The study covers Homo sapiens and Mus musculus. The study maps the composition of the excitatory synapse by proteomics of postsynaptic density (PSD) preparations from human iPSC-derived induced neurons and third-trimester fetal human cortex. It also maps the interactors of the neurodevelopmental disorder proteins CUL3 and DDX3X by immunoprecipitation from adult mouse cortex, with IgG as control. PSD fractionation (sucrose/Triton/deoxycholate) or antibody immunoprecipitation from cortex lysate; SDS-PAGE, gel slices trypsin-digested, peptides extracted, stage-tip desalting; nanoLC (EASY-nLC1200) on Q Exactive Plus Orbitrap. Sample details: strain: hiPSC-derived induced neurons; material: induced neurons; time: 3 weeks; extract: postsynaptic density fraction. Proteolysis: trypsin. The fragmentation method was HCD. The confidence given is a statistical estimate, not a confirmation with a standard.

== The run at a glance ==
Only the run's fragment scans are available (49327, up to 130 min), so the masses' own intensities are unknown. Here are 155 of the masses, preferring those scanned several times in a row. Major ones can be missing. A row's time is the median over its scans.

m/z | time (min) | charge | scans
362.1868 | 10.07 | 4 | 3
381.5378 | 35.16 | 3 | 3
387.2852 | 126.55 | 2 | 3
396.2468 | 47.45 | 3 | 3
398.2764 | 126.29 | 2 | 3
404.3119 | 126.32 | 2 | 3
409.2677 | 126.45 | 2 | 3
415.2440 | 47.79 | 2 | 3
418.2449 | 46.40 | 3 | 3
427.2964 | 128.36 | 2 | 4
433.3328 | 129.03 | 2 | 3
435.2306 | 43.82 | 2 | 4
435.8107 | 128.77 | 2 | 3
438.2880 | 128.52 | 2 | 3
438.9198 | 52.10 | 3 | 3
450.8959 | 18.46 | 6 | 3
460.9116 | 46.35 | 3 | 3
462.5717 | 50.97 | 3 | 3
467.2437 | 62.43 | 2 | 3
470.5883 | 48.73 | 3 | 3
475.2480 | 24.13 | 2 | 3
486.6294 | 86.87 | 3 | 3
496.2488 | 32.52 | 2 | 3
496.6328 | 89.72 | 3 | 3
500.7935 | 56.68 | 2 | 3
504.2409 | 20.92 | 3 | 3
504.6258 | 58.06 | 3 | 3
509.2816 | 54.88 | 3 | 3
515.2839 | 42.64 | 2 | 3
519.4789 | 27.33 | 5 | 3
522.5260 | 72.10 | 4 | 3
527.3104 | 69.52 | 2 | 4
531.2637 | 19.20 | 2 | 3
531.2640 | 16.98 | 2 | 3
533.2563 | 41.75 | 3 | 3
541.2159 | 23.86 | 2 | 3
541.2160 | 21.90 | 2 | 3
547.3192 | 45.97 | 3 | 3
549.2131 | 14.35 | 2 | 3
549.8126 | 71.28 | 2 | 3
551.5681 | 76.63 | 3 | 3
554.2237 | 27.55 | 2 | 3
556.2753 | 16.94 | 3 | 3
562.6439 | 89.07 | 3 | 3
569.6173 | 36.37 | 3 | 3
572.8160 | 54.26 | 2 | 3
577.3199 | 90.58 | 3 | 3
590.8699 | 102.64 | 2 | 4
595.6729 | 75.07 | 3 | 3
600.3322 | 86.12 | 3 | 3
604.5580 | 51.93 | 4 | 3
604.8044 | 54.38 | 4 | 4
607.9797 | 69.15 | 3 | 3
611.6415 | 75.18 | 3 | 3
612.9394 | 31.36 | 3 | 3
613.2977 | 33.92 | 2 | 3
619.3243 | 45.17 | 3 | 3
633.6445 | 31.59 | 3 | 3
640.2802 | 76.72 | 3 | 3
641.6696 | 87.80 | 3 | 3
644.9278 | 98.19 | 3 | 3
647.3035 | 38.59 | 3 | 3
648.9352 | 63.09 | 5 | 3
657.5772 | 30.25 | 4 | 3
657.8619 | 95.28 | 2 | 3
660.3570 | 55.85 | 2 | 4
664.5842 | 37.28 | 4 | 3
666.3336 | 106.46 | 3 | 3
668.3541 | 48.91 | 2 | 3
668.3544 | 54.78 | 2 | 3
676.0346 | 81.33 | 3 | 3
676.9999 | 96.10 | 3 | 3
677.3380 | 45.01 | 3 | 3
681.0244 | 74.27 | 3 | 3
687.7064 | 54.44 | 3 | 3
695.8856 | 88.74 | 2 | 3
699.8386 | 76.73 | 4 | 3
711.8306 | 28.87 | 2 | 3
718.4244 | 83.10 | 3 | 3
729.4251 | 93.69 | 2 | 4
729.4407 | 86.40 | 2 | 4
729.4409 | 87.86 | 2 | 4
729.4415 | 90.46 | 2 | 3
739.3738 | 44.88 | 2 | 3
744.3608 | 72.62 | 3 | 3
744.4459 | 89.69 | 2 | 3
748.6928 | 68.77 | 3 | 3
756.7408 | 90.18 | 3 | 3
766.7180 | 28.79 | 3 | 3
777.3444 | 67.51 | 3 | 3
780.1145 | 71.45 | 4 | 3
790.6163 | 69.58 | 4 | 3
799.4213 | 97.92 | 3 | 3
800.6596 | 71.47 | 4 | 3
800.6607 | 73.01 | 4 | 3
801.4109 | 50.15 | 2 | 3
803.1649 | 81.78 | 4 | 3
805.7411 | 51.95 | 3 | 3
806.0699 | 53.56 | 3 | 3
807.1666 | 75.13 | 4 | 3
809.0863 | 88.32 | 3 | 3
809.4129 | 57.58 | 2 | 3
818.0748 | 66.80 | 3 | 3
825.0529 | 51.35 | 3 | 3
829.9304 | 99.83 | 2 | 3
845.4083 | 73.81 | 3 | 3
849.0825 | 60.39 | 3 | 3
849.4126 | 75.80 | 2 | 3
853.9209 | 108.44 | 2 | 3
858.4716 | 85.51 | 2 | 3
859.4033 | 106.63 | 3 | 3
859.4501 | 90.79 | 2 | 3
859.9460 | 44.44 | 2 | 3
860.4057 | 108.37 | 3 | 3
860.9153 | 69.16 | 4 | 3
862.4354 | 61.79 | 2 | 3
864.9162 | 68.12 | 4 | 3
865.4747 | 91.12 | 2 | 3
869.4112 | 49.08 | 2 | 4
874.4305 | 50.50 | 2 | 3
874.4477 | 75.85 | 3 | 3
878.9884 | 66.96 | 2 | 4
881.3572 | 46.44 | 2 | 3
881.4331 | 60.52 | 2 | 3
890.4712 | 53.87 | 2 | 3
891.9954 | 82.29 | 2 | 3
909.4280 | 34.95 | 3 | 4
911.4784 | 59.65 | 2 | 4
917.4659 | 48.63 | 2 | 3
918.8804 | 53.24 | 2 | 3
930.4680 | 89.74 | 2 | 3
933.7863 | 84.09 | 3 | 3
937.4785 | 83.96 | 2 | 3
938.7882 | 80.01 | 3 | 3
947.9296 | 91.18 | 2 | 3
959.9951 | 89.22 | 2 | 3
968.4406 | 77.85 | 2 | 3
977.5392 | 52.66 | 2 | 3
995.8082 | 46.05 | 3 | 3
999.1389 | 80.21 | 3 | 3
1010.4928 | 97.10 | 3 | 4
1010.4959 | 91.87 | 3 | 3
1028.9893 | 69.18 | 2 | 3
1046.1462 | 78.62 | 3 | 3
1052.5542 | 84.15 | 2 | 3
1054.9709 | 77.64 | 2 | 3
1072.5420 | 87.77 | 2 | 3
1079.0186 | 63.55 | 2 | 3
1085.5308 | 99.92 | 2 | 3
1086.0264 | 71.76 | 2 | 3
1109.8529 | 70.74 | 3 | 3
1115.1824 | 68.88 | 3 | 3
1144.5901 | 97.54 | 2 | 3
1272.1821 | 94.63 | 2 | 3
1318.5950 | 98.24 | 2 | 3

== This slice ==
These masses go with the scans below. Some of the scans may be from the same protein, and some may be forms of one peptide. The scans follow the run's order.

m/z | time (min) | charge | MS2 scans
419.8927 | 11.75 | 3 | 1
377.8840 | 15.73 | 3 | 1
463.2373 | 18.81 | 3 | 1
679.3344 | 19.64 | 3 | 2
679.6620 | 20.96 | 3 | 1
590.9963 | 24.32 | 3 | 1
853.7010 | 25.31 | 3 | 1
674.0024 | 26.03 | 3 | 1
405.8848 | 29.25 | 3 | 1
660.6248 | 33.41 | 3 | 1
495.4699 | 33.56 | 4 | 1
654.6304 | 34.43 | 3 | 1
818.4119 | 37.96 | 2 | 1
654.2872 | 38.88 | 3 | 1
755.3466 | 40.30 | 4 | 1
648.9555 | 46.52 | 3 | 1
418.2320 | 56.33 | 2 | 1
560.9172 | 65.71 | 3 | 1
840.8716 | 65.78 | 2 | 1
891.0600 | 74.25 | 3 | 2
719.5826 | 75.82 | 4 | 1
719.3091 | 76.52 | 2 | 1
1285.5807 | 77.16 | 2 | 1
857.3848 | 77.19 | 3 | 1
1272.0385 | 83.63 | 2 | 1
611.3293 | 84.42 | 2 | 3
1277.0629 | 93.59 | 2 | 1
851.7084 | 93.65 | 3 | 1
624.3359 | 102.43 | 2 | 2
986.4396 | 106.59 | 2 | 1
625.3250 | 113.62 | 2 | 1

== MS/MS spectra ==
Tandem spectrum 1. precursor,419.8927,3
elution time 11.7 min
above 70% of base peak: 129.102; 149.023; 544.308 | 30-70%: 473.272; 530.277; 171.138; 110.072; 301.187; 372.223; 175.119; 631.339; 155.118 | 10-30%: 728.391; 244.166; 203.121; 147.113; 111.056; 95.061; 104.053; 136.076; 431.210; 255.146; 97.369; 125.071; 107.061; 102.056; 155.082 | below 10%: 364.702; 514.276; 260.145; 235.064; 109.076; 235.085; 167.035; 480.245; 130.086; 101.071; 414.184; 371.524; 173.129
Peak labels: 147.113 [y1+ +K], 244.166 [y2+ +P], 301.187 [y3+ +G], 372.223 [y4+ +A], 473.272 [y5+ +T], 544.308 [y6+ +A], 631.339 [y7+ +S], 728.391 [y8+ +P], 364.702 [y8++], 514.276 [y11++ +KGN], 530.277 [b5+], 129.102 [y1-H2O+], 130.086 [y1-NH3+], 203.121 [a2+], 155.082 [internal GP], 260.145 [internal MK], 431.210 [internal MKGN], 104.053 [immonium M]
Possible sequences:
  VMKGNPSATAGPK - very high

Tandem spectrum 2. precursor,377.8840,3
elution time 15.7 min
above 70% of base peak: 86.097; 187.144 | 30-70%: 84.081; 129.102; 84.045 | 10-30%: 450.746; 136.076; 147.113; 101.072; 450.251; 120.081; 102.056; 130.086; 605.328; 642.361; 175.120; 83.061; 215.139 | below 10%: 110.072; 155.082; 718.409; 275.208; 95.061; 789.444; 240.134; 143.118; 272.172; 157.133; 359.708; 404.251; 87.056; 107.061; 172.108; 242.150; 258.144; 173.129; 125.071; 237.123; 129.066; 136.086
Peak labels: 147.113 [y1+ +K], 275.208 [y2+ +K], 404.251 [y3+ +E], 605.328 [y5+ +SN], 718.409 [y6+ +L], 359.708 [y6++], 789.444 [y7+ +A], 215.139 [b2+ +TL], 129.102 [y1-H2O+], 130.086 [y1-NH3+], 450.251 [y8-H2O++], 450.746 [y8-NH3++], 187.144 [a2+], 240.134 [internal EK-H2O], 242.150 [internal LQ], 258.144 [internal EK], 84.045 [immonium E-H2O], 84.081 [immonium K-NH3], 86.097 [immonium L/I], 87.056 [immonium N], 101.072 [immonium Q], 102.056 [immonium E]
Possible sequences:
  TLQALSNEKK - very high

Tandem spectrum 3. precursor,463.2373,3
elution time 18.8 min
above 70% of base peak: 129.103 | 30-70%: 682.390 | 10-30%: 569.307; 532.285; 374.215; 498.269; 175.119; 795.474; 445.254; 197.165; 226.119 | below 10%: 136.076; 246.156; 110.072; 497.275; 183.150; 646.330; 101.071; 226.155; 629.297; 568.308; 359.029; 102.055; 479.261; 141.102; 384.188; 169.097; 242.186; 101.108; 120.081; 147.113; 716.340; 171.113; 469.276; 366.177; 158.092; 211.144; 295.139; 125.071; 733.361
Peak labels: 175.119 [y1+ +R], 246.156 [y2+ +A], 374.215 [y3+ +Q], 445.254 [y4+ +A], 532.285 [y5+ +S], 646.330 [y6+ +N], 733.361 [y7+ +S], 169.097 [b2+ +AP], 384.188 [b4+ +QS], 497.275 [b5+ +L], 568.308 [b6+ +A], 158.092 [y1-NH3+], 629.297 [y6-NH3+], 716.340 [y7-NH3+], 366.177 [b4-H2O+], 479.261 [b5-H2O+], 141.102 [a2+], 469.276 [a5+], 101.071 [immonium Q]
Possible sequences:
  APQSLASSNSAQAR - very high

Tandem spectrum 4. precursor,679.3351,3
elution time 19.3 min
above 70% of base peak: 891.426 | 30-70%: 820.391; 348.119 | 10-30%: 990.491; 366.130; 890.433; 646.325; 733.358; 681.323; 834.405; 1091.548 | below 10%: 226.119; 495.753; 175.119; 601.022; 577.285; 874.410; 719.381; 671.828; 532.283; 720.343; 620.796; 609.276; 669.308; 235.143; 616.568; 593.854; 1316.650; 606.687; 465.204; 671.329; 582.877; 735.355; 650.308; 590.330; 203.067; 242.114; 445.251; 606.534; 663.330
Relative to scan 3, this peptide measures about 648.29 Da heavier. Shared peaks include scan 3's y1+, y4+, y5+, y6+ and y7+.
Peak labels: 175.119 [y1+ +R], 445.251 [y4+ +AQA], 532.283 [y5+ +S], 646.325 [y6+ +N], 733.358 [y7+ +S], 820.391 [y8+ +S], 891.426 [y9+ +A], 1091.548 [y11+ +SL], 1316.650 [y13+ +PQ], 720.343 [b7+], 874.410 [y9-NH3+], 242.114 [b3-H2O+], 226.119 [internal PQ]
Possible sequences:
  TSANM[Oxidation]KAPQSLASSNSAQAR - high

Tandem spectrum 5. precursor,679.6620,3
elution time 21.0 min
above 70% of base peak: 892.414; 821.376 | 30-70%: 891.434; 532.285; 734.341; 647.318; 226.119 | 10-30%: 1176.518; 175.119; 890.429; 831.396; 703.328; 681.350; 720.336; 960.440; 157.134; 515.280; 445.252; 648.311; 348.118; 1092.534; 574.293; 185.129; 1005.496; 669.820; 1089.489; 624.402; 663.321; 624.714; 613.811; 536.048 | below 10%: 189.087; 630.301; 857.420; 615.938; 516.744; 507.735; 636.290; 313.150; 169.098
Compared with scan 4, the neutral mass is about 0.98 Da heavier. Shared peaks include that scan's b7+, y1+, y4+ and y5+. Moved by the same mass: that scan's y6+ to 647.318, y7+ to 734.341, y8+ to 821.376, y9+ to 892.414, y11+ to 1092.534.
Peak labels: 175.119 [y1+ +R], 445.252 [y4+ +AQA], 532.285 [y5+ +S], 647.318 [y6+ +N[Deamidated]], 734.341 [y7+ +S], 821.376 [y8+ +S], 892.414 [y9+ +A], 1005.496 [y10+ +L], 1092.534 [y11+ +S], 189.087 [b2+ +TS], 720.336 [b7+], 516.744 [b10++ +PQS], 507.735 [b10-H2O++], 157.134 [internal LA-CO], 169.098 [internal AP], 185.129 [internal LA], 226.119 [internal PQ], 313.150 [internal PQS]
Possible sequences:
  TSANM[Oxidation]KAPQSLASSN[Deamidated]SAQAR - very high

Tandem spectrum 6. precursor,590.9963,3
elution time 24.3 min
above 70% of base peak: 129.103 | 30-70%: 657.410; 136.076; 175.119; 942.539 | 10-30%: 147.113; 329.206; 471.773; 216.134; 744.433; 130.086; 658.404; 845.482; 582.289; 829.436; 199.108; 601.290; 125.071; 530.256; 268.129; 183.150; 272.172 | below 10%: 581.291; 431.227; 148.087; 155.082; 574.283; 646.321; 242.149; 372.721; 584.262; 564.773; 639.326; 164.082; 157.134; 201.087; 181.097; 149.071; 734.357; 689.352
Peak labels: 147.113 [y1+ +K], 657.410 [y6+], 329.206 [y6++], 744.433 [y7+ +S], 372.721 [y7++], 845.482 [y8+ +T], 942.539 [y9+ +P], 471.773 [y9++], 216.134 [b2+ +SK], 431.227 [b4+ +QS], 829.436 [b8+], 129.103 [y1-H2O+], 130.086 [y1-NH3+], 199.108 [b2-NH3+], 155.082 [internal PG]
Possible sequences:
  SKQSPISTPTSPGSLRK - high

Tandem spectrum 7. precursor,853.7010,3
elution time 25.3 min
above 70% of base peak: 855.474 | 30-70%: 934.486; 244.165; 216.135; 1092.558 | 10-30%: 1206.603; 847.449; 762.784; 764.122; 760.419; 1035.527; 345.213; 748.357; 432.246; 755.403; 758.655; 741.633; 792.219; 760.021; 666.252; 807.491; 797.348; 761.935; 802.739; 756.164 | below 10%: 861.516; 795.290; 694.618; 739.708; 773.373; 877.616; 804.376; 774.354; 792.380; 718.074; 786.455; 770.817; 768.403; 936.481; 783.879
Peak labels: 244.165 [y2+ +PK], 345.213 [y3+ +T], 432.246 [y4+ +S], 760.419 [y7+ +SQL], 847.449 [y8+ +S], 934.486 [y9+ +S], 1035.527 [y10+ +T], 1092.558 [y11+ +G], 1206.603 [y12+ +N], 216.135 [b2+ +SK], 666.252 [b6+], 762.784 [b15++]
Possible sequences:
  SKS[Phospho]PADSGNDQDANGTSSSQLSTPK - moderate

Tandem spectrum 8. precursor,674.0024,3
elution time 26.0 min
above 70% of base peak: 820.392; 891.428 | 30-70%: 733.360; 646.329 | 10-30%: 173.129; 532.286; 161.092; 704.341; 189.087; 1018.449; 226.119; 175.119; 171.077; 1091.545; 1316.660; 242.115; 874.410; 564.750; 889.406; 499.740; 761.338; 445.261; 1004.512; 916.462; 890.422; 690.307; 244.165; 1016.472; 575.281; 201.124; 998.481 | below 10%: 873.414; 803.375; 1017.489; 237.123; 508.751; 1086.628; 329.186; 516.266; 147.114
Relative to scan 4, this peptide measures about 16.00 Da lighter. Recurring here: that scan's y1+, y5+, y6+, y7+, y8+, y9+, y11+ and y13+. Moved by the same mass: that scan's b7+ to 704.341.
Peak labels: 175.119 [y1+ +R], 532.286 [y5+], 646.329 [y6+ +N], 733.360 [y7+ +S], 820.392 [y8+ +S], 891.428 [y9+ +A], 1004.512 [y10+ +L], 1091.545 [y11+ +S], 1316.660 [y13+ +PQ], 916.462 [y18++], 189.087 [b2+ +TS], 704.341 [b7+], 508.751 [b10++ +PQS], 873.414 [y9-H2O+], 874.410 [y9-NH3+], 171.077 [b2-H2O+], 242.115 [b3-H2O+], 998.481 [b10-H2O+], 499.740 [b10-H2O++], 161.092 [a2+], 173.129 [internal SL-CO], 201.124 [internal SL], 226.119 [internal PQ]
Possible sequences:
  TSANMKAPQSLASSNSAQAR - very high

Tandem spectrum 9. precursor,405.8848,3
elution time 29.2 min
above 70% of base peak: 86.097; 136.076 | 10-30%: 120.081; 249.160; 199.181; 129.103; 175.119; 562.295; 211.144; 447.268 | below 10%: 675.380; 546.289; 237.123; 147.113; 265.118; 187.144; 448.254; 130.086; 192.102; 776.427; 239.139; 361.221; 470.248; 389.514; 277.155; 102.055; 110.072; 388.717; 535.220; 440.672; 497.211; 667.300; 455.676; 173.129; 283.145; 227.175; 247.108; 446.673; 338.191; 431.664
Peak labels: 147.113 [y1+ +K], 447.268 [y4+ +GSR], 562.295 [y5+ +D], 675.380 [y6+ +I], 338.191 [y6++], 776.427 [y7+ +T], 388.717 [y7++], 470.248 [y8++ +Y], 277.155 [b2+ +YI], 129.103 [y1-H2O+], 130.086 [y1-NH3+], 249.160 [a2+], 237.123 [internal YT-CO], 247.108 [internal YT-H2O], 265.118 [internal YT], 86.097 [immonium L/I], 136.076 [immonium Y]
Possible sequences:
  YIYTIDGSRK - very high

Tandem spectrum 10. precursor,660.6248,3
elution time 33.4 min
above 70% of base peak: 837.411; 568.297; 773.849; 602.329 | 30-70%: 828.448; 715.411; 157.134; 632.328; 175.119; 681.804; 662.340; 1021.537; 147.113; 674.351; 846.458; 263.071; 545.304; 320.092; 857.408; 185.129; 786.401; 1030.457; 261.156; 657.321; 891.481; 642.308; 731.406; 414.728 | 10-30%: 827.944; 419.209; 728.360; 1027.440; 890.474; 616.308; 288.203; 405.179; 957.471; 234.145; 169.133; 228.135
Peak labels: 175.119 [y1+ +R], 1027.440 [y8+], 681.804 [y11++ +PTH], 773.849 [y13++ +PS], 263.071 [b2+ +M[Oxidation]N[Deamidated]], 320.092 [b3+ +G]
Possible sequences:
  M[Oxidation]N[Deamidated]GLPSPTHSAHC[Carbamidomethyl]SFYR isolated at M+1 - low

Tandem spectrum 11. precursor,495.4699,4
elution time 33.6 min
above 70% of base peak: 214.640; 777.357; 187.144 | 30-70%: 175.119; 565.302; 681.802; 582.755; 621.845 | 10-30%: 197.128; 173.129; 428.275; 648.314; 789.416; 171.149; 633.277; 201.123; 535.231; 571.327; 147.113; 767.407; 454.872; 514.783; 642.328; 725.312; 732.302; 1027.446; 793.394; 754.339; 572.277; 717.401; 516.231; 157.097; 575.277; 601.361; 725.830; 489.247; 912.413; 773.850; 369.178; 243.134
Peak labels: 175.119 [y1+ +R], 572.277 [y4+ +SFY], 732.302 [y5+ +C[Carbamidomethyl]], 1027.446 [y8+ +SAH], 582.755 [y9++ +H], 633.277 [y10++ +T], 681.802 [y11++ +P], 454.872 [y11+++], 725.312 [y12++ +S], 773.850 [y13++ +P], 516.231 [y13+++], 369.178 [b4-CH4SO+]
Possible sequences:
  M[Oxidation]N[Deamidated]GLPSPTHSAHC[Carbamidomethyl]SFYR - high

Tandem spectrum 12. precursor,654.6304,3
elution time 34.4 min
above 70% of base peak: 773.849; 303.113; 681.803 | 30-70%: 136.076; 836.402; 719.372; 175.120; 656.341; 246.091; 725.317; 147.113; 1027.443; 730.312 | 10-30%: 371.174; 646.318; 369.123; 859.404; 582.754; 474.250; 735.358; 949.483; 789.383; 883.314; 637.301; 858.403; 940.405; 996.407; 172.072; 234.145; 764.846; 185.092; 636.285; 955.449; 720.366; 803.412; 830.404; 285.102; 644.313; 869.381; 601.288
Relative to scan 11, this peptide measures about 16.98 Da lighter. Recurring here: scan 11's y1+, y8+, y9++, y11++, y12++ and y13++.
Peak labels: 175.120 [y1+ +R], 869.381 [y6+], 940.405 [y7+ +A], 1027.443 [y8+ +S], 582.754 [y9++ +H], 681.803 [y11++ +PT], 725.317 [y12++ +S], 773.849 [y13++ +P], 246.091 [b2+ +MN], 303.113 [b3+ +G], 764.846 [y13-H2O++], 285.102 [b3-H2O+], 730.312 [b14-H2O++], 172.072 [internal NG], 185.092 [internal PS], 136.076 [immonium Y]
Possible sequences:
  MNGLPSPTHSAHC[Carbamidomethyl]SFYR - very high

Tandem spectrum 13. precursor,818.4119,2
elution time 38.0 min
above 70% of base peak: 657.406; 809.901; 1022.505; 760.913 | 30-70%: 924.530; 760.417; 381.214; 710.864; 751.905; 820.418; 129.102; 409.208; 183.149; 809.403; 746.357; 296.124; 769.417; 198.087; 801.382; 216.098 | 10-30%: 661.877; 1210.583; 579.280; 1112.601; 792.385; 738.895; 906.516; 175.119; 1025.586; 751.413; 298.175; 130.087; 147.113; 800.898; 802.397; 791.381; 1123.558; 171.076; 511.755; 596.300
Peak labels: 147.113 [y1+ +K], 657.406 [y6+], 1022.505 [y9+ +PTS[Phospho]], 511.755 [y9++], 1123.558 [y10+ +T], 1210.583 [y11+ +S], 710.864 [y13++ +PI], 216.098 [b2+ +QS], 129.102 [y1-H2O+], 130.087 [y1-NH3+], 924.530 [y9-H3PO4+], 1112.601 [y11-H3PO4+], 661.877 [y13-H3PO4++], 198.087 [b2-H2O+], 296.124 [b3-NH3+], 409.208 [b4-NH3+], 596.300 [b6-H2O+], 769.417 [precursor-H3PO4++], 809.403 [precursor-H2O++], 809.901 [precursor-NH3++], 298.175 [internal SPI]
Possible sequences:
  QSPISTPTS[Phospho]PGSLRK - high

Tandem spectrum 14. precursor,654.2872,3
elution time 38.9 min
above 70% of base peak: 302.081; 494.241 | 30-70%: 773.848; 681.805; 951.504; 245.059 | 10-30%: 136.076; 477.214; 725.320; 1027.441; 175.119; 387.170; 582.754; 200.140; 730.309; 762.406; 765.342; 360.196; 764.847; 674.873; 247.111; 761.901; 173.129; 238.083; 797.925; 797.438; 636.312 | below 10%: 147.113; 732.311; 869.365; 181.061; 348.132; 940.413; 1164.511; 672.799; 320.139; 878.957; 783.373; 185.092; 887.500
Compared with scan 12, this peptide measures about 1.03 Da lighter. Recurring here: scan 12's y1+, y6+, y7+, y8+, y9++, y11++, y12++ and y13++. Shifted by that mass: scan 12's b2+ to 245.059, b3+ to 302.081.
Peak labels: 175.119 [y1+ +R], 732.311 [y5+], 869.365 [y6+ +H], 940.413 [y7+ +A], 1027.441 [y8+ +S], 1164.511 [y9+ +H], 582.754 [y9++], 681.805 [y11++ +PT], 725.320 [y12++ +S], 773.848 [y13++ +P], 245.059 [b2+ +M[Oxidation]N[Ammonia-loss]], 302.081 [b3+ +G], 672.799 [y11-H2O++], 764.847 [y13-H2O++], 765.342 [y13-NH3++], 181.061 [b2-CH4SO+], 238.083 [b3-CH4SO+], 185.092 [internal PS], 136.076 [immonium Y]
Possible sequences:
  M[Oxidation]N[Ammonia-loss]GLPSPTHSAHC[Carbamidomethyl]SFYR - moderate

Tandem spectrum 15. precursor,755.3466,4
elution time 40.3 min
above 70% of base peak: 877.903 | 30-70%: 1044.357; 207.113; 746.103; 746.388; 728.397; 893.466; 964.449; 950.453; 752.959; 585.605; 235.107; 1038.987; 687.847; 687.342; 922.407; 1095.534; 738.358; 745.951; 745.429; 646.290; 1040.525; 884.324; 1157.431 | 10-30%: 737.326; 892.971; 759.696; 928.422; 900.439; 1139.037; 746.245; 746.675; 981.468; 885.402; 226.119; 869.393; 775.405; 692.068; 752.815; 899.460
Peak labels: 728.397 [y8+], 899.460 [y10+ +GN], 981.468 [y18++], 1038.987 [y19++ +D], 1139.037 [y21++ +SL], 759.696 [y21+++], 885.402 [y24+++ +DDF], 235.107 [b2+ +YA], 922.407 [b8-H2O+], 207.113 [a2+], 226.119 [internal AGP]
Possible sequences:
  YAQDDFSLDENEC[Carbamidomethyl]RVM[Oxidation]KGNPSATAGPK isolated at M+2 - high

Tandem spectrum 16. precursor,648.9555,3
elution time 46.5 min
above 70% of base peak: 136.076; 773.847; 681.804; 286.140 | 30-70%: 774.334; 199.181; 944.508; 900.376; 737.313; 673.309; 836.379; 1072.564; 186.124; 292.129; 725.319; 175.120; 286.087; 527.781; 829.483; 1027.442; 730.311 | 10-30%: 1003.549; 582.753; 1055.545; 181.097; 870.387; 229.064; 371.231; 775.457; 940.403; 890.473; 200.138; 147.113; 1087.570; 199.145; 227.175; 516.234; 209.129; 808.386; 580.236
Compared with scan 12, the neutral mass is about 17.02 Da lighter. Shared peaks include scan 12's y1+, y7+, y8+, y9++, y11++, y12++ and y13++. Moved by the same mass: scan 12's b2+ to 229.064, b3+ to 286.087.
Peak labels: 175.120 [y1+ +R], 940.403 [y7+], 1027.442 [y8+ +S], 582.753 [y9++ +H], 681.804 [y11++ +PT], 725.319 [y12++ +S], 773.847 [y13++ +P], 229.064 [b2+ +MN[Ammonia-loss]], 286.087 [b3+ +G], 286.140 [internal SPT], 136.076 [immonium Y]
Possible sequences:
  MN[Ammonia-loss]GLPSPTHSAHC[Carbamidomethyl]SFYR - moderate

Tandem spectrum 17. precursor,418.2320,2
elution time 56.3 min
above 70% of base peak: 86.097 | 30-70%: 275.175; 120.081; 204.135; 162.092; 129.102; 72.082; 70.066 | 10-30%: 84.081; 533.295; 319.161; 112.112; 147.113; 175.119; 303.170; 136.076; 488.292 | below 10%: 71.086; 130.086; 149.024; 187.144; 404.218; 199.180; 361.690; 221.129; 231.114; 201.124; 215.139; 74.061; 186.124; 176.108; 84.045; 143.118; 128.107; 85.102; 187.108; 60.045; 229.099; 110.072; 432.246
Peak labels: 147.113 [y1+ +K], 204.135 [y2+ +G], 319.161 [y3+ +D], 432.246 [y4+ +L], 533.295 [y5+ +T], 303.170 [b2+ +[Delta:H(2)C(2)]-LY], 404.218 [b3+ +T], 129.102 [y1-H2O+], 130.086 [y1-NH3+], 186.124 [y2-H2O+], 187.108 [y2-NH3+], 112.112 [a1+], 275.175 [a2+], 187.144 [internal TL-CO], 215.139 [internal TL], 74.061 [immonium T], 84.081 [immonium K-NH3], 86.097 [immonium L/I], 136.076 [immonium Y]
Possible sequences:
  [Delta:H(2)C(2)]-LYTLDGK - high

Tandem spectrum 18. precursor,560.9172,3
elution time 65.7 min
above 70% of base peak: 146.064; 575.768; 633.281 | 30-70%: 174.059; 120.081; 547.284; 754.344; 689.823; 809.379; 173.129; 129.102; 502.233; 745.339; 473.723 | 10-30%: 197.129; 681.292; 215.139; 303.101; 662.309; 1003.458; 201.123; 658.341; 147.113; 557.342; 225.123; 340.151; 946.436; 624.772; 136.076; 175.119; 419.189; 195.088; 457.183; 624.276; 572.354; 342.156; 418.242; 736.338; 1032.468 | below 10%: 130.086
Peak labels: 147.113 [y1+ +K], 418.242 [y3+ +RD], 547.284 [y4+ +E], 662.309 [y5+ +D], 809.379 [y6+ +F], 946.436 [y7+ +H], 473.723 [y7++], 1003.458 [y8+ +G], 502.233 [y8++], 575.768 [y9++ +F], 633.281 [y10++ +D], 689.823 [y11++ +L], 754.344 [y12++ +E], 174.059 [b1+ +[Acetyl]-M], 303.101 [b2+ +E], 129.102 [y1-H2O+], 130.086 [y1-NH3+], 624.276 [y10-H2O++], 624.772 [y10-NH3++], 745.339 [y12-H2O++], 146.064 [a1+], 195.088 [internal GH], 342.156 [internal FGH], 457.183 [internal DFGH], 120.081 [immonium F]
Possible sequences:
  [Acetyl]-MELDFGHFDERDK - very high

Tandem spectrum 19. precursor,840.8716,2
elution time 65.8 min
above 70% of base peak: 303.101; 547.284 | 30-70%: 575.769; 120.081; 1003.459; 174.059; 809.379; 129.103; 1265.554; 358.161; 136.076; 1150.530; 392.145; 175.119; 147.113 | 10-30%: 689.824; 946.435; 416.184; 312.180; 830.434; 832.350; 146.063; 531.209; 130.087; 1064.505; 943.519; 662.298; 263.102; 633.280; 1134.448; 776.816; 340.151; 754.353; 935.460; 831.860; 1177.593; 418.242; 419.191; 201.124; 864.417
Same neutral mass as scan 18, in a different charge state and at about the same time. Recurring here: scan 18's y4+, y6+, y7+, y8+, y9++, y10++, y11++ and y12++.
Peak labels: 147.113 [y1+ +K], 418.242 [y3+ +RD], 547.284 [y4+ +E], 809.379 [y6+ +FD], 946.435 [y7+ +H], 1003.459 [y8+ +G], 1150.530 [y9+ +F], 575.769 [y9++], 1265.554 [y10+ +D], 633.280 [y10++], 689.824 [y11++ +L], 754.353 [y12++ +E], 174.059 [b1+ +[Acetyl]-M], 303.101 [b2+ +E], 416.184 [b3+ +L], 531.209 [b4+ +D], 1134.448 [b9+], 129.103 [y1-H2O+], 130.087 [y1-NH3+], 146.063 [a1+], 831.860 [precursor-H2O++], 832.350 [precursor-NH3++], 263.102 [internal DF], 340.151 [internal ELD-H2O], 358.161 [internal ELD], 392.145 [internal FDE], 120.081 [immonium F]
Possible sequences:
  [Acetyl]-MELDFGHFDERDK - very high

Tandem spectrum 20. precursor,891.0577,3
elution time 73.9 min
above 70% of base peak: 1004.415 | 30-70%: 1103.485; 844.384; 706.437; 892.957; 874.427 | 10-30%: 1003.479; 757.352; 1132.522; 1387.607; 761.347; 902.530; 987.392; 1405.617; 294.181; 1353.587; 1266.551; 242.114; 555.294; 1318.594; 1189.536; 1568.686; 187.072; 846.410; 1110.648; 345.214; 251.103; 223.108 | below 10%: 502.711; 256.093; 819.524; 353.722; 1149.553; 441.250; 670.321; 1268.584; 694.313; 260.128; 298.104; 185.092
Peak labels: 294.181 [y2+ +FK], 441.250 [y3+ +F], 555.294 [y4+ +N], 670.321 [y5+ +D], 757.352 [y6+ +S], 844.384 [y7+ +S], 1004.415 [y8+ +C[Carbamidomethyl]], 502.711 [y8++], 1103.485 [y9+ +V], 1266.551 [y10+ +Y], 1353.587 [y11+ +S], 761.347 [b7+], 874.427 [b8+ +L], 1003.479 [b9+ +E], 1132.522 [b10+ +E], 1189.536 [b11+ +G], 1318.594 [b12+ +E], 1405.617 [b13+ +S], 1568.686 [b14+ +Y], 987.392 [y8-NH3+], 1387.607 [b13-H2O+], 694.313 [b13-H2O++], 187.072 [internal EG], 223.108 [internal SY-CO], 251.103 [internal SY]
Possible sequences:
  KIGSMDELEEGESYVC[Carbamidomethyl]SSDNFFK - very high

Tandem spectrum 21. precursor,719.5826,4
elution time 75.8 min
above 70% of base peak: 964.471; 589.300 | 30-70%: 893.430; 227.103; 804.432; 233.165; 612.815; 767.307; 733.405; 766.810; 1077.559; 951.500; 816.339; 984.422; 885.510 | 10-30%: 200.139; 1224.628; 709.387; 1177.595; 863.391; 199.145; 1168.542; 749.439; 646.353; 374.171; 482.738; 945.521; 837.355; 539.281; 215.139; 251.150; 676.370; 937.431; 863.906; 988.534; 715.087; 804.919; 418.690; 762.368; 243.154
Peak labels: 676.370 [y5+], 733.405 [y6+ +G], 893.430 [y7+ +C[Carbamidomethyl]], 964.471 [y8+ +A], 482.738 [y8++], 1077.559 [y9+ +I], 539.281 [y9++], 1224.628 [y10+ +F], 612.815 [y10++], 863.391 [y15++], 837.355 [b7-NH3+], 418.690 [b7-H2O++], 984.422 [b8-NH3+], 766.810 [b13-H2O++], 767.307 [b13-NH3++], 816.339 [b14-H2O++], 200.139 [a2+], 227.103 [internal PE], 251.150 [internal LH]
Possible sequences:
  QVTC[Carbamidomethyl]LHDFFGDDDVFIAC[Carbamidomethyl]GPEKFR isolated at M+2 - moderate
  Q[Deamidated]VTC[Carbamidomethyl]LHDFFGDDDVFIAC[Carbamidomethyl]GPEKFR isolated at M+1 - very low
The 1 Da shift has two readings: isotope or deamidation.

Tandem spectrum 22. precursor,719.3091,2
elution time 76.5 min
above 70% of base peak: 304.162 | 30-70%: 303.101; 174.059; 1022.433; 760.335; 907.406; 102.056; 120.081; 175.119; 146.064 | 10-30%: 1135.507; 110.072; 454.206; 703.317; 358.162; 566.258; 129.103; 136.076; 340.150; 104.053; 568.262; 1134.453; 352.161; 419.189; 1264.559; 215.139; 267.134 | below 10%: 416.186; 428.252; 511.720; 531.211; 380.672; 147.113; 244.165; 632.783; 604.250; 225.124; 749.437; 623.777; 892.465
Relative to scan 19, the neutral mass is about 243.12 Da lighter. Shared peaks include that scan's b1+, b2+, b3+, b4+ and b9+. Moved by the same mass: scan 19's y3+ to 175.119 (y1+ here), y4+ to 304.162 (y2+ here), y6+ to 566.258 (y4+ here), y7+ to 703.317 (y5+ here), y8+ to 760.335 (y6+ here).
Peak labels: 175.119 [y1+ +R], 304.162 [y2+ +E], 419.189 [y3+ +D], 566.258 [y4+ +F], 703.317 [y5+ +H], 352.161 [y5++], 760.335 [y6+ +G], 380.672 [y6++], 907.406 [y7+ +F], 454.206 [y7++], 1022.433 [y8+ +D], 511.720 [y8++], 1135.507 [y9+ +L], 568.262 [y9++], 1264.559 [y10+ +E], 632.783 [y10++], 174.059 [b1+ +[Acetyl]-M], 303.101 [b2+ +E], 416.186 [b3+ +L], 531.211 [b4+ +D], 1134.453 [b9+], 623.777 [y10-H2O++], 146.064 [a1+], 340.150 [internal ELD-H2O], 358.162 [internal ELD], 102.056 [immonium E], 104.053 [immonium M], 110.072 [immonium H], 120.081 [immonium F]
Possible sequences:
  [Acetyl]-MELDFGHFDER - very high

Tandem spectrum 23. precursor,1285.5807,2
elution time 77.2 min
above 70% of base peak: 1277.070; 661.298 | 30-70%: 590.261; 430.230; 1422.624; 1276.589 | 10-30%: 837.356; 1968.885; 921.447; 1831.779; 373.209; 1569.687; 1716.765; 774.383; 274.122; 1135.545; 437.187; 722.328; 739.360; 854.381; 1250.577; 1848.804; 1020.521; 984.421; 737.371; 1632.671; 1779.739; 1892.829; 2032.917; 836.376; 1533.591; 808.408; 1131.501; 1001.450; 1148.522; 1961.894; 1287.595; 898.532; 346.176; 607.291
Peak labels: 373.209 [y3+ +PEK], 430.230 [y4+ +G], 590.261 [y5+ +C[Carbamidomethyl]], 661.298 [y6+ +A], 774.383 [y7+ +I], 921.447 [y8+ +F], 1020.521 [y9+ +V], 1135.545 [y10+ +D], 1250.577 [y11+ +D], 1422.624 [y13+ +GD], 1569.687 [y14+ +F], 1716.765 [y15+ +F], 1831.779 [y16+ +D], 739.360 [b6+], 854.381 [b7+ +D], 1001.450 [b8+ +F], 1148.522 [b9+ +F], 722.328 [b6-NH3+], 836.376 [b7-H2O+], 837.356 [b7-NH3+], 984.421 [b8-NH3+], 1131.501 [b9-NH3+], 1533.591 [b13-NH3+], 1632.671 [b14-NH3+], 1779.739 [b15-NH3+], 1892.829 [b16-NH3+], 1277.070 [precursor-NH3++], 274.122 [internal C[Carbamidomethyl]L]
Possible sequences:
  QVTC[Carbamidomethyl]LHDFFGDDDVFIAC[Carbamidomethyl]GPEK - high

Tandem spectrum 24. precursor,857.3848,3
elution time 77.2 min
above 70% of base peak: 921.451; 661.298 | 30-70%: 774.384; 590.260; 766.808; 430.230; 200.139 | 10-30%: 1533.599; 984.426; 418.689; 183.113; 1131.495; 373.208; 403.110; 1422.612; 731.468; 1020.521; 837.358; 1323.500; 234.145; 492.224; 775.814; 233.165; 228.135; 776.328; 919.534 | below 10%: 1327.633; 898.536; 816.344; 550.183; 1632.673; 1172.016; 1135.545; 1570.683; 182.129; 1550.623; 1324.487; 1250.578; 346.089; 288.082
Same neutral mass as scan 23, in a different charge state and at about the same time. Shared peaks include scan 23's y5+, y6+, y7+, y8+, y9+, y10+, y11+ and y13+.
Peak labels: 373.208 [y3+ +PEK], 430.230 [y4+ +G], 590.260 [y5+ +C[Carbamidomethyl]], 661.298 [y6+ +A], 774.384 [y7+ +I], 921.451 [y8+ +F], 1020.521 [y9+ +V], 1135.545 [y10+ +D], 1250.578 [y11+ +D], 1422.612 [y13+ +GD], 1172.016 [y20++], 228.135 [b2+ +QV], 1550.623 [b13+], 775.814 [b13++], 837.358 [b7-NH3+], 418.689 [b7-H2O++], 984.426 [b8-NH3+], 492.224 [b8-H2O++], 1131.495 [b9-NH3+], 1533.599 [b13-NH3+], 766.808 [b13-H2O++], 1632.673 [b14-NH3+], 816.344 [b14-H2O++], 200.139 [a2+], 288.082 [internal GDD], 346.089 [internal DDD], 403.110 [internal GDDD]
Possible sequences:
  QVTC[Carbamidomethyl]LHDFFGDDDVFIAC[Carbamidomethyl]GPEK - very high

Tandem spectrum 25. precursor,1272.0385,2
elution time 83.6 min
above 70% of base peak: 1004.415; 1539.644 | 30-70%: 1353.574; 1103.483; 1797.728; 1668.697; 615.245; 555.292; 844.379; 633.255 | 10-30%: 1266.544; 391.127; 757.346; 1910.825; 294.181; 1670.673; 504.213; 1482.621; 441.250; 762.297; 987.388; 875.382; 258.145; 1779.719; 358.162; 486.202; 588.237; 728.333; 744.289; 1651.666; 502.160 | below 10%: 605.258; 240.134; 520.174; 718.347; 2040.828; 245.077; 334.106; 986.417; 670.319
Against scan 20, this peptide measures about 128.09 Da lighter. Recurring here: that scan's y3+, y4+, y5+, y6+, y7+, y9+, y10+ and y11+. Moved by the same mass: that scan's b7+ to 633.255 (b6+ here), b9+ to 875.382 (b8+ here), b10+ to 1004.415 (b9+ here).
Peak labels: 294.181 [y2+ +FK], 441.250 [y3+ +F], 555.292 [y4+ +N], 670.319 [y5+ +D], 757.346 [y6+ +S], 844.379 [y7+ +S], 1103.483 [y9+ +VC[Carbamidomethyl]], 1266.544 [y10+ +Y], 1353.574 [y11+ +S], 1482.621 [y12+ +E], 1668.697 [y14+ +EG], 1797.728 [y15+ +E], 1910.825 [y16+ +L], 258.145 [b3+ +IGS], 504.213 [b5+ +MD], 633.255 [b6+ +E], 875.382 [b8+ +LE], 1004.415 [b9+ +E], 1539.644 [b14+], 987.388 [y8-NH3+], 1651.666 [y14-NH3+], 1779.719 [y15-H2O+], 240.134 [b3-H2O+], 486.202 [b5-H2O+], 615.245 [b6-H2O+], 728.333 [b7-H2O+], 986.417 [b9-H2O+], 605.258 [a6+], 245.077 [internal DE], 334.106 [internal SMD], 358.162 [internal DEL], 391.127 [internal GSMD]
Possible sequences:
  IGSMDELEEGESYVC[Carbamidomethyl]SSDNFFK - very high

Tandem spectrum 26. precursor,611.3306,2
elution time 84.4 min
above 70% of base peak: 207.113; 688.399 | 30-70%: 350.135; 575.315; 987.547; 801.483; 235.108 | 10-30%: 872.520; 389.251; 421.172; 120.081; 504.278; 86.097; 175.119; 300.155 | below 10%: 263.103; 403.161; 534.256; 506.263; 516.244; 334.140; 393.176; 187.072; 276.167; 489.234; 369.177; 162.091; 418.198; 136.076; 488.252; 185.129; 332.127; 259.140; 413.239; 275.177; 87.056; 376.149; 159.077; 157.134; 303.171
Peak labels: 175.119 [y1+ +R], 276.167 [y2+ +T], 389.251 [y3+ +L], 504.278 [y4+ +D], 575.315 [y5+ +A], 688.399 [y6+ +L], 801.483 [y7+ +L], 872.520 [y8+ +A], 987.547 [y9+ +D], 235.108 [b2+ +SF], 350.135 [b3+ +D], 421.172 [b4+ +A], 534.256 [b5+ +L], 259.140 [y2-NH3+], 332.127 [b3-H2O+], 403.161 [b4-H2O+], 516.244 [b5-H2O+], 207.113 [a2+], 393.176 [a4+], 506.263 [a5+], 157.134 [internal AL-CO], 159.077 [internal DA-CO], 185.129 [internal AL], 187.072 [internal DA], 263.103 [internal FD], 300.155 [internal DAL], 334.140 [internal FDA], 413.239 [internal DALL], 86.097 [immonium L/I], 120.081 [immonium F]
Possible sequences:
  SFDALLADLTR - very high

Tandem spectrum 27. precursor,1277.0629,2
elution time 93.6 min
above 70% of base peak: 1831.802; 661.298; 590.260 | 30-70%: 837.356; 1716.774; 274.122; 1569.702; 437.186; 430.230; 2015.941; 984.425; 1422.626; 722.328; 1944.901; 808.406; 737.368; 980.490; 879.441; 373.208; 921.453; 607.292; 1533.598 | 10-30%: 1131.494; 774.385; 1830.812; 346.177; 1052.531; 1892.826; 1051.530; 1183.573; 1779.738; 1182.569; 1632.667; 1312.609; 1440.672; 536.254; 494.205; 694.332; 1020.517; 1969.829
Compared with scan 24, the neutral mass is about 17.02 Da lighter. Recurring here: that scan's y3+, y4+, y5+, y6+, y7+, y8+, y9+ and y13+. Shifted by that mass: that scan's b13+ to 1533.598.
Peak labels: 373.208 [y3+ +PEK], 430.230 [y4+ +G], 590.260 [y5+ +C[Carbamidomethyl]], 661.298 [y6+ +A], 774.385 [y7+ +I], 921.453 [y8+ +F], 1020.517 [y9+ +V], 1422.626 [y13+], 1569.702 [y14+ +F], 1716.774 [y15+ +F], 1831.802 [y16+ +D], 722.328 [b6+], 837.356 [b7+ +D], 984.425 [b8+ +F], 1131.494 [b9+ +F], 1533.598 [b13+], 1632.667 [b14+ +V], 1779.738 [b15+ +F], 1892.826 [b16+ +I], 694.332 [a6+]
Possible sequences:
  [Gln->pyro-Glu]-QVTC[Carbamidomethyl]LHDFFGDDDVFIAC[Carbamidomethyl]GPEK - very high
Looks chimeric with: LC[Carbamidomethyl]YVALDFEQEMATAASSSSLEK, charge 2, m/z 1275.60; its peaks: 274.122 [b2+], 437.186 [b3+], 536.254 [b4+], 607.292 [b5+], 737.368 [y7+], 808.406 [y8+], 879.441 [y9+], 980.490 [y10+], 1051.530 [y11+], 1182.569 [y12+], 1830.812 [y17+]

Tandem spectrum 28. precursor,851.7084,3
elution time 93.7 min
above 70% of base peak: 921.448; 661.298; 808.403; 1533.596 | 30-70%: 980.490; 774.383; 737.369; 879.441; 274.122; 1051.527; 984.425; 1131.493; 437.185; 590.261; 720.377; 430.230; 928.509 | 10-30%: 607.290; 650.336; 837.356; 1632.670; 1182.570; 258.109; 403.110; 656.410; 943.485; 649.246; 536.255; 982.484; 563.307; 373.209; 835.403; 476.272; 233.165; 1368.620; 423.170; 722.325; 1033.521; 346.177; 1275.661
The same neutral mass as scan 27, at another charge and at about the same time. Shared peaks include scan 27's b13+, b14+, y3+, y4+, y5+, y6+, y7+ and y8+.
Peak labels: 373.209 [y3+ +PEK], 430.230 [y4+ +G], 590.261 [y5+ +C[Carbamidomethyl]], 661.298 [y6+ +A], 774.383 [y7+ +I], 921.448 [y8+ +F], 722.325 [b6+], 837.356 [b7+ +D], 984.425 [b8+ +F], 1131.493 [b9+ +F], 1533.596 [b13+], 1632.670 [b14+ +V], 403.110 [internal GDDD]
Possible sequences:
  [Gln->pyro-Glu]-QVTC[Carbamidomethyl]LHDFFGDDDVFIAC[Carbamidomethyl]GPEK - very high
Looks chimeric with: LC[Carbamidomethyl]YVALDFEQEMATAASSSSLEK, charge 3, m/z 850.73; its peaks: 274.122 [b2+], 437.185 [b3+], 476.272 [y4+], 536.255 [b4+], 563.307 [y5+], 607.290 [b5+], 650.336 [y6+], 720.377 [b6+], 737.369 [y7+], 808.403 [y8+], 835.403 [b7+], 879.441 [y9+], 980.490 [y10+], 1051.527 [y11+], 1182.570 [y12+], 1368.620 [b11+]

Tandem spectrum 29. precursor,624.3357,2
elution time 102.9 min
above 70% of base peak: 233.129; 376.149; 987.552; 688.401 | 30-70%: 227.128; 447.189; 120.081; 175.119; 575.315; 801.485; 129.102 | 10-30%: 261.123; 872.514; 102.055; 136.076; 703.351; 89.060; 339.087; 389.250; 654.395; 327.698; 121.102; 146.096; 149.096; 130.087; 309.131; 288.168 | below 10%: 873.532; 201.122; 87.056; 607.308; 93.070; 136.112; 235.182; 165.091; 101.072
Compared with scan 26, this peptide measures about 26.01 Da heavier. The peaks in common include that scan's y1+, y3+, y5+, y6+, y7+, y8+ and y9+. Moved by the same mass: that scan's b2+ to 261.123, b3+ to 376.149, b4+ to 447.189.
Peak labels: 175.119 [y1+ +R], 389.250 [y3+ +LT], 575.315 [y5+ +AD], 688.401 [y6+ +L], 801.485 [y7+ +L], 872.514 [y8+ +A], 987.552 [y9+ +D], 261.123 [b2+ +[Delta:H(2)C(2)]-SF], 376.149 [b3+ +D], 447.189 [b4+ +A], 233.129 [a2+], 120.081 [immonium F]
Possible sequences:
  [Delta:H(2)C(2)]-SFDALLADLTR - moderate

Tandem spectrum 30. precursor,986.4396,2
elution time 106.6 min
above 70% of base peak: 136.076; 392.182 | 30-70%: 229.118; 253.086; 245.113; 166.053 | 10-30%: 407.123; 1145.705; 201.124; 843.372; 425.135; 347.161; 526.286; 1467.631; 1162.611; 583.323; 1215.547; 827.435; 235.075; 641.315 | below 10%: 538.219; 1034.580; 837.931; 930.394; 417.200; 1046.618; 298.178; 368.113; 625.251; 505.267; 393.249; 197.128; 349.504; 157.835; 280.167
Peak labels: 166.053 [y1+ +M[Oxidation]], 253.086 [y2+ +S], 368.113 [y3+ +D], 425.135 [y4+ +G], 538.219 [y5+ +L], 625.251 [y6+ +S], 1467.631 [y14+], 229.118 [b2+ +DL], 392.182 [b3+ +Y], 505.267 [b4+ +L], 235.075 [y2-H2O+], 407.123 [y4-H2O+], 201.124 [a2+], 280.167 [internal PLS-H2O], 298.178 [internal PLS], 526.286 [internal PLSLD], 641.315 [internal PLSLDD], 136.076 [immonium Y]
Possible sequences:
  DLYLPLSLDDSDSLGDSM[Oxidation] - very high

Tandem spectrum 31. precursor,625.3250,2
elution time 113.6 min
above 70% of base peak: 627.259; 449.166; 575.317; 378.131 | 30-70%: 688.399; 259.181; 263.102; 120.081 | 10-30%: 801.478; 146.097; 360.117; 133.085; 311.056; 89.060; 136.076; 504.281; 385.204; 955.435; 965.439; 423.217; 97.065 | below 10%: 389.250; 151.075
Compared with scan 26, the neutral mass is about 27.99 Da heavier. Recurring here: that scan's y3+, y4+, y5+, y6+ and y7+. Shifted by that mass: that scan's b2+ to 263.102, b3+ to 378.131, b4+ to 449.166.
Peak labels: 389.250 [y3+ +LTR], 504.281 [y4+ +D], 575.317 [y5+ +A], 688.399 [y6+ +L], 801.478 [y7+ +L], 263.102 [b2+ +[Formyl]-SF], 378.131 [b3+ +D], 449.166 [b4+ +A], 360.117 [b3-H2O+], 120.081 [immonium F]
Possible sequences:
  [Formyl]-SFDALLADLTR - moderate
  S[Formyl]FDALLADLTR - very low
The doubt is over which residue is modified.

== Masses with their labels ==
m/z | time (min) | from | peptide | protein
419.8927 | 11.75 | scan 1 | VMKGNPSATAGPK | DCX
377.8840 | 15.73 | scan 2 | TLQALSNEKK | DCX
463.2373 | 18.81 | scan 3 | APQSLASSNSAQAR | DCX
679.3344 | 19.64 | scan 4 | TSANM[Oxidation]KAPQSLASSNSAQAR | DCX
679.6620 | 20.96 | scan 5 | TSANM[Oxidation]KAPQSLASSN[Deamidated]SAQAR | DCX
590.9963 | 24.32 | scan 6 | SKQSPISTPTSPGSLRK | DCX
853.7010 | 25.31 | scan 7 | SKS[Phospho]PADSGNDQDANGTSSSQLSTPK (uncertain) | DCX, if the peptide is right
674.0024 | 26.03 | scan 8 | TSANMKAPQSLASSNSAQAR | DCX
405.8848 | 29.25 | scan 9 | YIYTIDGSRK | DCX
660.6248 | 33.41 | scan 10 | M[Oxidation]N[Deamidated]GLPSPTHSAHC[Carbamidomethyl]SFYR isolated at M+1 (only a guess) | DCX, if the peptide is right
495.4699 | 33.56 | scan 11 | M[Oxidation]N[Deamidated]GLPSPTHSAHC[Carbamidomethyl]SFYR | DCX
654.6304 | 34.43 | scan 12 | MNGLPSPTHSAHC[Carbamidomethyl]SFYR | DCX
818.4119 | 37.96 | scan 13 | QSPISTPTS[Phospho]PGSLRK | DCX
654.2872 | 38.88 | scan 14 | M[Oxidation]N[Ammonia-loss]GLPSPTHSAHC[Carbamidomethyl]SFYR (uncertain) | DCX, if the peptide is right
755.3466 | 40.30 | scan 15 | YAQDDFSLDENEC[Carbamidomethyl]RVM[Oxidation]KGNPSATAGPK isolated at M+2 | DCX
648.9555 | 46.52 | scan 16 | MN[Ammonia-loss]GLPSPTHSAHC[Carbamidomethyl]SFYR (uncertain) | DCX, if the peptide is right
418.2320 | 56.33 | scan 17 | [Delta:H(2)C(2)]-LYTLDGK | DCX (or a close relative)
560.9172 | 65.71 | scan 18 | [Acetyl]-MELDFGHFDERDK | DCX
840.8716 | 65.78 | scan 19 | [Acetyl]-MELDFGHFDERDK | DCX
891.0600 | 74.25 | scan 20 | KIGSMDELEEGESYVC[Carbamidomethyl]SSDNFFK | DCX
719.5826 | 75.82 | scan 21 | QVTC[Carbamidomethyl]LHDFFGDDDVFIAC[Carbamidomethyl]GPEKFR isolated at M+2 (uncertain) | DCX
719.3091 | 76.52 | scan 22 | [Acetyl]-MELDFGHFDER | DCX
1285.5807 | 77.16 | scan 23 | QVTC[Carbamidomethyl]LHDFFGDDDVFIAC[Carbamidomethyl]GPEK | DCX
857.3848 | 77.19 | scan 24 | QVTC[Carbamidomethyl]LHDFFGDDDVFIAC[Carbamidomethyl]GPEK | DCX
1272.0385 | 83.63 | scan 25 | IGSMDELEEGESYVC[Carbamidomethyl]SSDNFFK | DCX
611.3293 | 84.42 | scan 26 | SFDALLADLTR | DCX
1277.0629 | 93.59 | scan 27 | [Gln->pyro-Glu]-QVTC[Carbamidomethyl]LHDFFGDDDVFIAC[Carbamidomethyl]GPEK | DCX
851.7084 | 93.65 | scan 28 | [Gln->pyro-Glu]-QVTC[Carbamidomethyl]LHDFFGDDDVFIAC[Carbamidomethyl]GPEK | DCX
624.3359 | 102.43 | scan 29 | [Delta:H(2)C(2)]-SFDALLADLTR (uncertain) | DCX, if the peptide is right
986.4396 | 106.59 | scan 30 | DLYLPLSLDDSDSLGDSM[Oxidation] | DCX
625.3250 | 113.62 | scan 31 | [Formyl]-SFDALLADLTR (site uncertain) | DCX

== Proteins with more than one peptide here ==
- Scans 1, 2, 3, 4, 5, 6, 8, 9, 11, 12, 13, 15, 17, 18, 19, 20, 21, 22, 23, 24, 25, 26, 27, 28, 30 and 31: 18 peptides of Neuronal migration protein doublecortin (DCX, O43602). These scans cover residues 1-13, 23-39, 42-51, 79-89, 103-134, 152-171, 228-285, 329-345 and 348-365 of its 365 residues. 1 of the peptides could also come from a close relative. Scans 7, 10, 14, 16 and 29 may belong here too.